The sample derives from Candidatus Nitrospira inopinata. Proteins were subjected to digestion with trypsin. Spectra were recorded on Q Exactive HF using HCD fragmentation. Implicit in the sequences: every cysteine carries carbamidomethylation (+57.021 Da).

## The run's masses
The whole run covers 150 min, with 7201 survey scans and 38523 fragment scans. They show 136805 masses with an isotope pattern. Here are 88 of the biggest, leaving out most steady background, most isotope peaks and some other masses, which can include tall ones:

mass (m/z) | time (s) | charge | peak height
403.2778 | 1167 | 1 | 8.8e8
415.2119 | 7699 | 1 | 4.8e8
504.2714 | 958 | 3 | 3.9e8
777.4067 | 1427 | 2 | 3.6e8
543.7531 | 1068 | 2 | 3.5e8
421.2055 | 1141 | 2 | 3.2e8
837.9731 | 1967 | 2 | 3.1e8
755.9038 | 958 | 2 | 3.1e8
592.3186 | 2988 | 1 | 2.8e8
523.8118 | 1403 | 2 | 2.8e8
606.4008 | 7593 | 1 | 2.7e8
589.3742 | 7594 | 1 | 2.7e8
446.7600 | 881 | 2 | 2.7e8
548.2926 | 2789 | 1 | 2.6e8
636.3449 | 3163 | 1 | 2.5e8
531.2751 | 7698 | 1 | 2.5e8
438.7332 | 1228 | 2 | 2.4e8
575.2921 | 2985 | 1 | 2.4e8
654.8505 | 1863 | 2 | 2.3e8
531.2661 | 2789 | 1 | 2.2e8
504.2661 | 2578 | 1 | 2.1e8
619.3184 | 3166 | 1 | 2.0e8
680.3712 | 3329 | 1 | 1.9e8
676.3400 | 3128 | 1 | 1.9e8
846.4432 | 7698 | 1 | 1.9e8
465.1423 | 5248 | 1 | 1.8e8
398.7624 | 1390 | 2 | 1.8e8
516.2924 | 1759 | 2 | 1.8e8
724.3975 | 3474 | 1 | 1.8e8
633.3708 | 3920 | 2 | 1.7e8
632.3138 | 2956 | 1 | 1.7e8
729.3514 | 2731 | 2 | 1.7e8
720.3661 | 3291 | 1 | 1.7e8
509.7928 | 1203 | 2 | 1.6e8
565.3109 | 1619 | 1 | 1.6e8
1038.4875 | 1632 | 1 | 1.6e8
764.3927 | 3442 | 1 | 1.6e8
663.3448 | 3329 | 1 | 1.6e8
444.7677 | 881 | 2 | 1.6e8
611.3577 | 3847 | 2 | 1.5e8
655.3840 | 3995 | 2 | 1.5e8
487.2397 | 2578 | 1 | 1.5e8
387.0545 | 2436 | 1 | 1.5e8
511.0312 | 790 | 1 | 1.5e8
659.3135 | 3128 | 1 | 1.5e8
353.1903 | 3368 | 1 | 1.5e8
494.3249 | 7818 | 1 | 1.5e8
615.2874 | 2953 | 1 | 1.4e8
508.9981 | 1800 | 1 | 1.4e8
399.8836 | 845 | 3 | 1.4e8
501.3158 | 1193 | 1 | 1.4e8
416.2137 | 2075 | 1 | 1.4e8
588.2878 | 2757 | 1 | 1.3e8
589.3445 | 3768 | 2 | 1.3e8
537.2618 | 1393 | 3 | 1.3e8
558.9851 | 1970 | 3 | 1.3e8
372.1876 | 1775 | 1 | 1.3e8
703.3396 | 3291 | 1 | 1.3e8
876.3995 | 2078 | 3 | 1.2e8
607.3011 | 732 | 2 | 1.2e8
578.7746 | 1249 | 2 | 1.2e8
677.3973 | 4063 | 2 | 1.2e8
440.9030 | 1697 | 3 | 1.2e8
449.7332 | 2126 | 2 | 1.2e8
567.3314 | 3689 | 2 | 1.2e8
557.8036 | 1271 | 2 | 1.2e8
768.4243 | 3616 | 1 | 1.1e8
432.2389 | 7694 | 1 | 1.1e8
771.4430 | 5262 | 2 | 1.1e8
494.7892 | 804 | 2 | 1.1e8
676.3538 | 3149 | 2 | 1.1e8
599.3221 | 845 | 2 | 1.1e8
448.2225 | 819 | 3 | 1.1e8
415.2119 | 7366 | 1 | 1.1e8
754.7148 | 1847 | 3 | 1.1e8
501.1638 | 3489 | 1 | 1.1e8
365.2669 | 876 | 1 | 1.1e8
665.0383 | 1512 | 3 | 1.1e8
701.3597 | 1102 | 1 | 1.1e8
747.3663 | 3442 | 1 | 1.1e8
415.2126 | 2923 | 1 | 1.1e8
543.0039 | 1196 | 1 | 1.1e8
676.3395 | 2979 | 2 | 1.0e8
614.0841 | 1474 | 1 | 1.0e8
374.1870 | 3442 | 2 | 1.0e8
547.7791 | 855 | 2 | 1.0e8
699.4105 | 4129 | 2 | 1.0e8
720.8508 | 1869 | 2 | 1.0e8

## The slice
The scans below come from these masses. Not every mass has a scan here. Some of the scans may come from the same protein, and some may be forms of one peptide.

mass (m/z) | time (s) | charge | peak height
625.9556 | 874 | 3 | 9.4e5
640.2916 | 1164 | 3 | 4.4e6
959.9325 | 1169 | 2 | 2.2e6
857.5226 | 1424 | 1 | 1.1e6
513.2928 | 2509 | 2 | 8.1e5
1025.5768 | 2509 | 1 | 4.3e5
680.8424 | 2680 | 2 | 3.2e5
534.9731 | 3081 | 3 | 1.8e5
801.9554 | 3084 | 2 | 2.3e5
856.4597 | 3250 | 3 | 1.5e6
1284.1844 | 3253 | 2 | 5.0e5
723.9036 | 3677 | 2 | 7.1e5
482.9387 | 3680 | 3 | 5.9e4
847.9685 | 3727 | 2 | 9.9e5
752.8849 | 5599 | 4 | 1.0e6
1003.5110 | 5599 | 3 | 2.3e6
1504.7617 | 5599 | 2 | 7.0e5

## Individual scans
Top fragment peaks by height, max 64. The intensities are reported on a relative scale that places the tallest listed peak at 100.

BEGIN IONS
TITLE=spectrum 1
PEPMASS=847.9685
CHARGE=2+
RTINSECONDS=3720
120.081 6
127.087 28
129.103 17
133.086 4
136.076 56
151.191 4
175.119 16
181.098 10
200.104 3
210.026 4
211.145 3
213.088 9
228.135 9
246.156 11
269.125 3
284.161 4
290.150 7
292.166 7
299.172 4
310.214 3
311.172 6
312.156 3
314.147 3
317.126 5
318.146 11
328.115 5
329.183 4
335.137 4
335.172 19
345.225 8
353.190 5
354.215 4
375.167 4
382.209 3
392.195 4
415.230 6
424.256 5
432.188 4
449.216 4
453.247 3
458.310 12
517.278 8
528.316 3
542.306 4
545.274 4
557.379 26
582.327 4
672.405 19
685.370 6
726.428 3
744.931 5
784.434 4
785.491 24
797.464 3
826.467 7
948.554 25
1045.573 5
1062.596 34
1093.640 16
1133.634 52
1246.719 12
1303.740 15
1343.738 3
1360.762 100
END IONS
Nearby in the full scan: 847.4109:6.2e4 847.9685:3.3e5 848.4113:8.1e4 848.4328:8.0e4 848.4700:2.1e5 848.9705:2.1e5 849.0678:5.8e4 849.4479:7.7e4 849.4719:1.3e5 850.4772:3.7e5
Top hit: YK(carb)GGLANYLDVLVAR, moderate, 65% / (carb)-YKGGLANYLDVLVAR, very weak, 25%
Protein: Outer membrane protein OprM (oprM, A0A0S4KS28, Candidatus Nitrospira)
Peak identities for the leading candidate:
y1 175.119
y2 246.156
y3 345.225
y4 458.310
y5 557.379
y6 672.405
y7 785.491
y8 948.554
y9 1062.596
y10 1133.634
y11 1246.719
y12 1303.740
y13 1360.762
b2 335.172
b3 392.195
b4 449.216
y9-NH3 1045.573
y13-NH3 1343.738
b2-NH3 318.146
b3-NH3 375.167
b4-NH3 432.188
b5-NH3 545.274
int. GGL 228.135
int. LAN 299.172
immonium Y 136.076

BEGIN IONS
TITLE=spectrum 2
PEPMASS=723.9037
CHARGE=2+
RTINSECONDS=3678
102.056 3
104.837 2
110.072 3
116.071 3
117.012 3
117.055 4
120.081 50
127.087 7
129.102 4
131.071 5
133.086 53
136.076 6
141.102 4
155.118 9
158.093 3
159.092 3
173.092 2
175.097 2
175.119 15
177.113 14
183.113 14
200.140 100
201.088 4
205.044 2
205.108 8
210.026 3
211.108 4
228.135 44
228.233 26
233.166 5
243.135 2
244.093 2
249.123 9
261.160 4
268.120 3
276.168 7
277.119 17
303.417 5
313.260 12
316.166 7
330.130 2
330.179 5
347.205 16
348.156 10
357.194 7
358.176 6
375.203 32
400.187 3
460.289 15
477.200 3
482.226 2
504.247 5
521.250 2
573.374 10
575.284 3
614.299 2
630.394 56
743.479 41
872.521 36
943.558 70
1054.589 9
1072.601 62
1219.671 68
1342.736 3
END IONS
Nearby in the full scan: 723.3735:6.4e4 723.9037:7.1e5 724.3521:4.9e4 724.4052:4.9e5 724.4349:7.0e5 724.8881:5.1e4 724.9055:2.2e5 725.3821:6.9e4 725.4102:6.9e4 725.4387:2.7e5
Top hit: NLFEAELGLIATR, very strong, 99%
Protein: Outer membrane protein OprM (oprM, A0A0S4KS28, Candidatus Nitrospira)
Peak identities:
y1 175.119
y2 276.168
y3 347.205
y4 460.289
y5 573.374
y6 630.394
y7 743.479
y8 872.521
y9 943.558
y10 1072.601
y11 1219.671
b2 228.135
b3 375.203
b4 504.247
b5 575.284
y1-NH3 158.093
y3-NH3 330.179
y10-H2O 1054.589
b2-NH3 211.108
b3-H2O 357.194
b3-NH3 358.176
a2 200.140
int. AT 173.092
int. EA 201.088
int. LF-CO 233.166
int. EL 243.135
int. FE-CO 249.123
int. LF 261.160
int. FE 277.119
int. EAE 330.130
int. FEA 348.156
int. FEAE 477.200
immonium E 102.056
immonium F 120.081

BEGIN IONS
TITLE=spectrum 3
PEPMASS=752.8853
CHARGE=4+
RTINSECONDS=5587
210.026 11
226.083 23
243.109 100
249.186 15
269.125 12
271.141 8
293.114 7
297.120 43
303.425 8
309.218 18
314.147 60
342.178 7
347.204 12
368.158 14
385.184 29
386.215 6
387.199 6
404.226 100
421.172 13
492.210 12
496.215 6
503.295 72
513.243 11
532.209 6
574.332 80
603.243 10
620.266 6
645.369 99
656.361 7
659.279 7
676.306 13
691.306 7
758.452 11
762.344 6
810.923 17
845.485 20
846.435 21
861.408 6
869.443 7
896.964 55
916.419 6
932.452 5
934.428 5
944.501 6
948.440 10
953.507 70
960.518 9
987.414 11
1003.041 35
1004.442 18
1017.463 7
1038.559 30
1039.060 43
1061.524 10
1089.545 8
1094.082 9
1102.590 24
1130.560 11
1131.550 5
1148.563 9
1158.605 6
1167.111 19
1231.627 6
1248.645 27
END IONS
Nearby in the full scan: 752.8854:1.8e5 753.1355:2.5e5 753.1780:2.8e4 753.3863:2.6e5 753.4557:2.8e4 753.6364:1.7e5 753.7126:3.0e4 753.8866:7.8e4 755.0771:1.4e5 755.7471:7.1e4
Top hit: (carb)-QAAAQYEQAVLTAFREVEDSLAAVGTAR, strong, 85%
Protein: Outer membrane protein OprM (oprM, A0A0S4KS28, Candidatus Nitrospira)
Peak identities:
y3 347.204
y4 404.226
y5 503.295
y6 574.332
y7 645.369
y8 758.452
y9 845.485
y10 960.518
y15++ 810.923
y17++ 896.964
y18++ 953.507
y19++ 1003.041
y20++ 1038.559
y21++ 1102.590
y22++ 1167.111
y23++ 1248.645
b2 243.109
b3 314.147
b4 385.184
b5 513.243
b6 676.306
b9 1004.442
b15++ 846.435
y4-H2O 386.215
y4-NH3 387.199
y18-H2O++ 944.501
y21-NH3++ 1094.082
y22-NH3++ 1158.605
b2-NH3 226.083
b3-NH3 297.120
b4-NH3 368.158
b5-NH3 496.215
b6-NH3 659.279
b9-NH3 987.414
int. AAQ 271.141
int. YE 293.114
int. AAAQ 342.178
int. QYE 421.172
int. AQYE 492.210
y20++ 13C 1039.060

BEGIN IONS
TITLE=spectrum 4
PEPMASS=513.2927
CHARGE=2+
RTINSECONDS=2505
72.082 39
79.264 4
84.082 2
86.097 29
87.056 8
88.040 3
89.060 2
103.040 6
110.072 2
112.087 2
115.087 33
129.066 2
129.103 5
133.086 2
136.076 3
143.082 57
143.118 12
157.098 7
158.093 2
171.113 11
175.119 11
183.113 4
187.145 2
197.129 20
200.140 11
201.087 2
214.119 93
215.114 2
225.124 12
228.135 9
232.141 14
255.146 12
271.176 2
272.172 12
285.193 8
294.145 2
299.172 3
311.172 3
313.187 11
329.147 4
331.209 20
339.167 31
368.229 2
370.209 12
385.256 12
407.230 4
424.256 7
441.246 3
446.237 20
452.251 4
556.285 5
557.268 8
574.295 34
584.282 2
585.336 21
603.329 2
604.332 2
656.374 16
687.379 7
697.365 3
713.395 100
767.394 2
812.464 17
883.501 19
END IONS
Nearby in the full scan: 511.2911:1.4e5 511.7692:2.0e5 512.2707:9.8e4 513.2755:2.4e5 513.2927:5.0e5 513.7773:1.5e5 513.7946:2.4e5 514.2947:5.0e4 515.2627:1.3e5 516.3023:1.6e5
Top hit: (carb)-VAVGAAELPR, strong, 90%
Protein: Endoribonuclease L-PSP/chorismate mutase-like domain-containing protein (NITINOP_2534, A0A0S4L0H4, Candidatus Nitrospira)
Peak identities:
y1 175.119
y2 272.172
y3 385.256
y5 585.336
y6 656.374
y7 713.395
y8 812.464
y9 883.501
b1 143.082
b2 214.119
b3 313.187
b4 370.209
b5 441.246
y1-NH3 158.093
y2-NH3 255.146
y3-NH3 368.229
a1 115.087
a3 285.193
int. GA 129.066
int. VG-CO 129.103
int. AV-CO 143.118
int. VG 157.098
int. AV 171.113
int. AE 201.087
int. AVG 228.135
int. AVGA 299.172
int. GAAE 329.147
immonium V 72.082
immonium L/I 86.097
immonium R-NH3 112.087

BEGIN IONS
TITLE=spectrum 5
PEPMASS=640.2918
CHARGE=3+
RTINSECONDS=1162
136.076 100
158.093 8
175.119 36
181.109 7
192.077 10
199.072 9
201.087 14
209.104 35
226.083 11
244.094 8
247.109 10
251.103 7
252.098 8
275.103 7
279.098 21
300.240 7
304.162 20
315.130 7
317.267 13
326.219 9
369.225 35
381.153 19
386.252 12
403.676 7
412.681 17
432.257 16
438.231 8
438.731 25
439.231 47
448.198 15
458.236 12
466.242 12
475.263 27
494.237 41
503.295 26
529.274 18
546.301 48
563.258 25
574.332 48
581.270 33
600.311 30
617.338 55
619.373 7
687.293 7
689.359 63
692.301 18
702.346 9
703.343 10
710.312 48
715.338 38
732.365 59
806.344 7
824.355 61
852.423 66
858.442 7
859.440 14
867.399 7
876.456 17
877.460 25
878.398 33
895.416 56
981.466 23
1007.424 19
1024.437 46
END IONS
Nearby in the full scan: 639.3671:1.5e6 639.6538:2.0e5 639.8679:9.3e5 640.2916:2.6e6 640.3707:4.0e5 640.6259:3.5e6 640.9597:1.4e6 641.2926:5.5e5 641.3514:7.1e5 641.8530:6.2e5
Top hit: AHGDLSENAEYDAAK(carb)ER, strong, 90%
Protein: Transcription elongation factor GreA (greA, A0A0S4KWS3, Candidatus Nitrospira)
Peak identities:
y1 175.119
y2 304.162
y3 475.263
y4 546.301
y5 617.338
y6 732.365
b2 209.104
b4 381.153
b5 494.237
b6 581.270
b7 710.312
b8 824.355
b8++ 412.681
b9++ 448.198
b10 1024.437
y1-NH3 158.093
y3-NH3 458.236
y4-NH3 529.274
y5-NH3 600.311
y6-NH3 715.338
y7-NH3 878.398
b6-H2O 563.258
b7-H2O 692.301
b8-H2O 806.344
b8-H2O++ 403.676
a2 181.109
a5 466.242
int. AE 201.087
int. EN-H2O 226.083
int. EN 244.094
int. YD-CO 251.103
int. YD 279.098
int. ENA 315.130
immonium Y 136.076

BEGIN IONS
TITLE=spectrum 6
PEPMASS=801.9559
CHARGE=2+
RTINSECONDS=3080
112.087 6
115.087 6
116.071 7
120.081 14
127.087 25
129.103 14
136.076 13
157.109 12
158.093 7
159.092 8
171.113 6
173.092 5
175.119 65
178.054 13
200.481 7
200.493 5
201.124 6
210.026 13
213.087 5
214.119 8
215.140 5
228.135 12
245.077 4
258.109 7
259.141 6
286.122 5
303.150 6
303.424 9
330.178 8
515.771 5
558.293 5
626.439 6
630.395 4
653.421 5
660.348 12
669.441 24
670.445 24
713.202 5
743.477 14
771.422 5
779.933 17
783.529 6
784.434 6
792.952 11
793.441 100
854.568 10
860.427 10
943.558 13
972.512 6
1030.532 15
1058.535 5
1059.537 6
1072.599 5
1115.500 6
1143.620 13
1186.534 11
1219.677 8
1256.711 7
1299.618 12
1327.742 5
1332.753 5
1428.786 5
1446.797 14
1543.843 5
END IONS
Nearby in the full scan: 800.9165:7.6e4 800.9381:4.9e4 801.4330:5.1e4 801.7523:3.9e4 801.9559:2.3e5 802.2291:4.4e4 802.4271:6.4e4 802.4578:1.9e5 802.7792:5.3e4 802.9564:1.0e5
Relative to scan 2, this peptide measures about 156.10 Da heavier. Shared peaks include scan 2's y1, y6, y7, y9, y10 and y11. Shifted by that mass: scan 2's b4 to 660.348 (b5 here).
Top hit: RNLFEAELGLIATR, very strong, 99%
Protein: Outer membrane protein OprM (oprM, A0A0S4KS28, Candidatus Nitrospira)
Peak identities:
y1 175.119
y6 630.395
y7 743.477
y9 943.558
y10 1072.599
y11 1219.677
y12 1332.753
y13 1446.797
b5 660.348
b7 860.427
b9 1030.532
b9++ 515.771
b10 1143.620
b11 1256.711
b12 1327.742
b13 1428.786
y1-H2O 157.109
y1-NH3 158.093
y2-NH3 259.141
y3-NH3 330.178
precursor-H2O++ 792.952
precursor-NH3++ 793.441
int. LG 171.113
int. AT 173.092
int. NL 228.135
immonium R-NH3 112.087
immonium F 120.081

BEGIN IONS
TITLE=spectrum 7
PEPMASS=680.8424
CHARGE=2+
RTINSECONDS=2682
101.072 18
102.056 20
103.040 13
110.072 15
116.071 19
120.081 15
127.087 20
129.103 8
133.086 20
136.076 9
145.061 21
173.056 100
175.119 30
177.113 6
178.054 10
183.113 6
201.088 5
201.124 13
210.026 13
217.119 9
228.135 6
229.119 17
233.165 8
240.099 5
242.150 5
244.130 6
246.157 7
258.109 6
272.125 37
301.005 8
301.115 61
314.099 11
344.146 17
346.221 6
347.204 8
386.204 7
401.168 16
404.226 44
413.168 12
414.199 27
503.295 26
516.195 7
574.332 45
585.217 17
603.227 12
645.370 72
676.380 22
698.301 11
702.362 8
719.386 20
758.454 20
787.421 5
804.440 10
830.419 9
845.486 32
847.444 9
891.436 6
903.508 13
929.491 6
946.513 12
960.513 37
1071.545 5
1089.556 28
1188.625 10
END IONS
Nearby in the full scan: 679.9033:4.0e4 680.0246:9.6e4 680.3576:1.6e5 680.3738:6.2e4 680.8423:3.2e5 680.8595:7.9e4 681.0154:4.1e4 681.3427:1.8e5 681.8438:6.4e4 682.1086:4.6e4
Relative to scan 3, this peptide measures about 1647.84 Da lighter. Shared peaks include scan 3's y3, y4, y5, y6, y7, y8, y9 and y10.
Top hit: (carb)-EVEDSLAAVGTAR, strong, 90%
Protein: Outer membrane protein OprM (oprM, A0A0S4KS28, Candidatus Nitrospira)
Peak identities:
y1 175.119
y2 246.157
y3 347.204
y4 404.226
y5 503.295
y6 574.332
y7 645.370
y8 758.454
y9 845.486
y10 960.513
y11 1089.556
y12 1188.625
b1 173.056
b2 272.125
b3 401.168
b4 516.195
b5 603.227
y11-H2O 1071.545
b5-H2O 585.217
b6-H2O 698.301
a1 145.061
a2 244.130
int. SL-H2O 183.113
int. SL 201.124
int. AVG 228.135
int. VE 229.119
int. AAV 242.150
int. VED 344.146
immonium E 102.056

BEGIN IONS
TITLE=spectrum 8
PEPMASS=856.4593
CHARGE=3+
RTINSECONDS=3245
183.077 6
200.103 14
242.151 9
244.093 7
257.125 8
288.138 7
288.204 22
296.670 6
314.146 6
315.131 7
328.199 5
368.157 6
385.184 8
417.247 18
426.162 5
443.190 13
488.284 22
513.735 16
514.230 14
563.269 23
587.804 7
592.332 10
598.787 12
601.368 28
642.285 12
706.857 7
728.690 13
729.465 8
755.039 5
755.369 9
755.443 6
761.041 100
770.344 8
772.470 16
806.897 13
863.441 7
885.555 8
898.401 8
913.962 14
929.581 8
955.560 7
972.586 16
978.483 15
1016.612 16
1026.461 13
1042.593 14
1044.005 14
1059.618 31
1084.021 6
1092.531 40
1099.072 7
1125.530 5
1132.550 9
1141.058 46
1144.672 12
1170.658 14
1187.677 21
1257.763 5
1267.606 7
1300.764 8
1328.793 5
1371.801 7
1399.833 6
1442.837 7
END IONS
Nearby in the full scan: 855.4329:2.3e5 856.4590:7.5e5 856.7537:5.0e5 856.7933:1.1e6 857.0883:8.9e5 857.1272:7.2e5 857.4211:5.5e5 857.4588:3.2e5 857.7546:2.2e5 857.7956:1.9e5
Top hit: AQNEAQQQQVAALQSSLK(carb)LAELR, strong, 90%
Protein: Outer membrane protein OprM (oprM, A0A0S4KS28, Candidatus Nitrospira)
Peak identities:
y2 288.204
y3 417.247
y4 488.284
y5 601.368
y6 772.470
y7 885.555
y8 972.586
y9 1059.618
y10 1187.677
y11 1300.764
y12 1371.801
y13 1442.837
b2 200.103
b3 314.146
b4 443.190
b5 514.230
b6 642.285
b7 770.344
b8 898.401
b9 1026.461
b10 1125.530
b12 1267.606
y6-NH3 755.443
y8-NH3 955.560
y9-NH3 1042.593
y10-NH3 1170.658
b2-NH3 183.077
b4-NH3 426.162
int. LQ 242.151
int. NE 244.093
int. QQ 257.125
int. NEA 315.131
int. QQQ 385.184

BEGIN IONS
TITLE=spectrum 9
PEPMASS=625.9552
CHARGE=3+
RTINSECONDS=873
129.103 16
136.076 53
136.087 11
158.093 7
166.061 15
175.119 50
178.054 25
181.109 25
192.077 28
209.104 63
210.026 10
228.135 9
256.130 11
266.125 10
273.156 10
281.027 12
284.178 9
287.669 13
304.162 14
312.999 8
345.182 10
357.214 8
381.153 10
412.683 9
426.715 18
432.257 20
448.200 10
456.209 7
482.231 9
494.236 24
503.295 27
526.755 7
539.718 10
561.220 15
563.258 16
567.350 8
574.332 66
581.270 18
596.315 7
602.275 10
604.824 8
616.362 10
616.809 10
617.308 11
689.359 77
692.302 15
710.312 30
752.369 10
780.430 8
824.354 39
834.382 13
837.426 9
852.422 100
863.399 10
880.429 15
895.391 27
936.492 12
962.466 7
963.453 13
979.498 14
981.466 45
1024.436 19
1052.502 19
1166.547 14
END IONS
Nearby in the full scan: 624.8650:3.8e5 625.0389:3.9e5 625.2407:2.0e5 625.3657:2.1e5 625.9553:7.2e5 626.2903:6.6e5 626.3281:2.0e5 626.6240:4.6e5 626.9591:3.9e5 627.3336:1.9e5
Compared with scan 5, this peptide measures about 43.01 Da lighter. Recurring here: scan 5's b6, b7, b8, b8++, b9++, b10, y1 and y2. Moved by the same mass: scan 5's y3 to 432.257, y4 to 503.295, y5 to 574.332, y6 to 689.359.
Top hit: AHGDLSENAEYDAAKER, very strong, 99%
Protein: Transcription elongation factor GreA (greA, A0A0S4KWS3, Candidatus Nitrospira)
Peak identities:
y1 175.119
y2 304.162
y3 432.257
y4 503.295
y5 574.332
y5++ 287.669
y6 689.359
y6++ 345.182
y7 852.422
y7++ 426.715
y8 981.466
y9 1052.502
y9++ 526.755
y10 1166.547
y15++ 834.382
y16+++ 602.275
b2 209.104
b3 266.125
b4 381.153
b5 494.236
b6 581.270
b7 710.312
b8 824.354
b8++ 412.683
b9 895.391
b9++ 448.200
b10 1024.436
y1-NH3 158.093
y8-H2O 963.453
y8-H2O++ 482.231
b6-H2O 563.258
b7-H2O 692.302
a2 181.109
immonium Y 136.076

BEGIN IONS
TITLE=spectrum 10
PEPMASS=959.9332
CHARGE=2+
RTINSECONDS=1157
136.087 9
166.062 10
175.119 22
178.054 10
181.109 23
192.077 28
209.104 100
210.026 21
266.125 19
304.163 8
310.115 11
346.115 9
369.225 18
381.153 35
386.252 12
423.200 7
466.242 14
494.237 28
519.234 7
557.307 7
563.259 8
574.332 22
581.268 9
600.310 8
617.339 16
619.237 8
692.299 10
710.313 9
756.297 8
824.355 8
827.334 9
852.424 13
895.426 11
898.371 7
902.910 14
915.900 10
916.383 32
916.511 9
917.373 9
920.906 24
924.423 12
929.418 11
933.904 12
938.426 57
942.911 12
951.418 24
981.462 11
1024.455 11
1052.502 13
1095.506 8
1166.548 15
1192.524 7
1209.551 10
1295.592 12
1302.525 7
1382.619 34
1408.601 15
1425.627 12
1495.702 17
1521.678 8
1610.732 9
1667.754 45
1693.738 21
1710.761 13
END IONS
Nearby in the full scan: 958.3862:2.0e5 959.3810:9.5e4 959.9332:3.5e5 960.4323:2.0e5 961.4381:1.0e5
Same neutral mass as scan 5, at another charge and at about the same time. Recurring here: that scan's b4, b5, b6, b7, b8, y1, y2 and y5.
Top hit: AHGDLSENAEYDAAK(carb)ER, moderate, 80%
Protein: Transcription elongation factor GreA (greA, A0A0S4KWS3, Candidatus Nitrospira), if the peptide is right
Peak identities:
y1 175.119
y2 304.163
y5 617.339
y7 895.426
y9 1095.506
y10 1209.551
y12 1425.627
y15 1710.761
b2 209.104
b3 266.125
b4 381.153
b5 494.237
b6 581.268
b7 710.313
b8 824.355
b12 1302.525
y5-NH3 600.310
y10-NH3 1192.524
y12-NH3 1408.601
y13-NH3 1521.678
y15-NH3 1693.738
y16-NH3++ 915.900
b6-H2O 563.259
b7-H2O 692.299
a2 181.109
a5 466.242
precursor-NH3++ 951.418
int. HGD 310.115
int. HGDL 423.200

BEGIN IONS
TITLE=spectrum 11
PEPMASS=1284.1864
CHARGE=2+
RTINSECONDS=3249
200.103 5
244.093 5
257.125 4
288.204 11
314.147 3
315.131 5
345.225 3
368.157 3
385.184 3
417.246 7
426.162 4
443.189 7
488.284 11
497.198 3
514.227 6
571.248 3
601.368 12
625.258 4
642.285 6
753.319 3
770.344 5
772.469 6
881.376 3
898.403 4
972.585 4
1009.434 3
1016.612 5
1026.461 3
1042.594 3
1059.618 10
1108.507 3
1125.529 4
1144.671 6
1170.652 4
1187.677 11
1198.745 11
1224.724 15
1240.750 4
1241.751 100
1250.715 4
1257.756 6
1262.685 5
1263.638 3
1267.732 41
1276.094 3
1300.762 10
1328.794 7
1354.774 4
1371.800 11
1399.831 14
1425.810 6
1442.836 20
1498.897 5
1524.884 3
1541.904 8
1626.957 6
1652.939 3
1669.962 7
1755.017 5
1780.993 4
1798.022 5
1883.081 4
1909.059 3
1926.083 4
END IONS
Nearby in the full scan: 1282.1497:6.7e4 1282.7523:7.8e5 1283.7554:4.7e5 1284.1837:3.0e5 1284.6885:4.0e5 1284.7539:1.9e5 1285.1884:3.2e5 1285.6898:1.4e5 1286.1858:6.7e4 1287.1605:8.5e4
The same neutral mass as scan 8, at another charge and at about the same time. The peaks in common include scan 8's y5, y6, y8, y9, y10, y11, y12 and y13.
Top hit: AQNEAQQQQVAALQSSLK(carb)LAELR, strong, 90%
Protein: Outer membrane protein OprM (oprM, A0A0S4KS28, Candidatus Nitrospira)
Peak identities:
y2 288.204
y3 417.246
y4 488.284
y5 601.368
y6 772.469
y8 972.585
y9 1059.618
y10 1187.677
y11 1300.762
y12 1371.800
y13 1442.836
y14 1541.904
y15 1669.962
y16 1798.022
y17 1926.083
b2 200.103
b3 314.147
b4 443.189
b5 514.227
b6 642.285
b7 770.344
b8 898.403
b9 1026.461
b10 1125.529
y9-NH3 1042.594
y10-NH3 1170.652
y12-NH3 1354.774
y13-NH3 1425.810
y14-NH3 1524.884
y15-NH3 1652.939
y16-NH3 1780.993
y17-NH3 1909.059
b4-NH3 426.162
b5-NH3 497.198
b6-NH3 625.258
b7-NH3 753.319
b8-NH3 881.376
b9-NH3 1009.434
b10-NH3 1108.507
int. NE 244.093
int. QQ 257.125
int. NEA 315.131
int. QQQ 385.184

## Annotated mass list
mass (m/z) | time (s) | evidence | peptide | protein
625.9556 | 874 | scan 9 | AHGDLSENAEYDAAKER | greA
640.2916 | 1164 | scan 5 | AHGDLSENAEYDAAK(carb)ER | greA
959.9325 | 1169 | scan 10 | AHGDLSENAEYDAAK(carb)ER (uncertain) | greA, if the peptide is right
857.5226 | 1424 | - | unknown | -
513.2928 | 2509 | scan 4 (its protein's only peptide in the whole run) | (carb)-VAVGAAELPR | Endoribonuclease L-PSP/chorismate mutase-like domain-containing protein (A0A0S4L0H4) (rests on one peptide)
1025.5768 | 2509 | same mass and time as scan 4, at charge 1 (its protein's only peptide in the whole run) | (carb)-VAVGAAELPR | Endoribonuclease L-PSP/chorismate mutase-like domain-containing protein (A0A0S4L0H4) (rests on one peptide)
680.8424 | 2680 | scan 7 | (carb)-EVEDSLAAVGTAR | oprM
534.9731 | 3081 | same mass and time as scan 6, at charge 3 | RNLFEAELGLIATR | oprM
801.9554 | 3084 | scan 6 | RNLFEAELGLIATR | oprM
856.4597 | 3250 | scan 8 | AQNEAQQQQVAALQSSLK(carb)LAELR | oprM
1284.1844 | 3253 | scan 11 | AQNEAQQQQVAALQSSLK(carb)LAELR | oprM
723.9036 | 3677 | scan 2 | NLFEAELGLIATR | oprM
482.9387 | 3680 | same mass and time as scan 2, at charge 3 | NLFEAELGLIATR | oprM
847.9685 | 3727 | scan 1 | YK(carb)GGLANYLDVLVAR (site uncertain) | oprM
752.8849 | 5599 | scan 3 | (carb)-QAAAQYEQAVLTAFREVEDSLAAVGTAR | oprM
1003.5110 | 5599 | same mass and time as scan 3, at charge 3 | (carb)-QAAAQYEQAVLTAFREVEDSLAAVGTAR | oprM
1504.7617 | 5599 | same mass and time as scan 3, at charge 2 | (carb)-QAAAQYEQAVLTAFREVEDSLAAVGTAR | oprM

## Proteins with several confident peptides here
- Scans 1, 2, 3, 6, 7, 8 and 11: 6 peptides of Outer membrane protein OprM (oprM, A0A0S4KS28, Candidatus Nitrospira). These scans cover residues 360-439 of its 472 residues.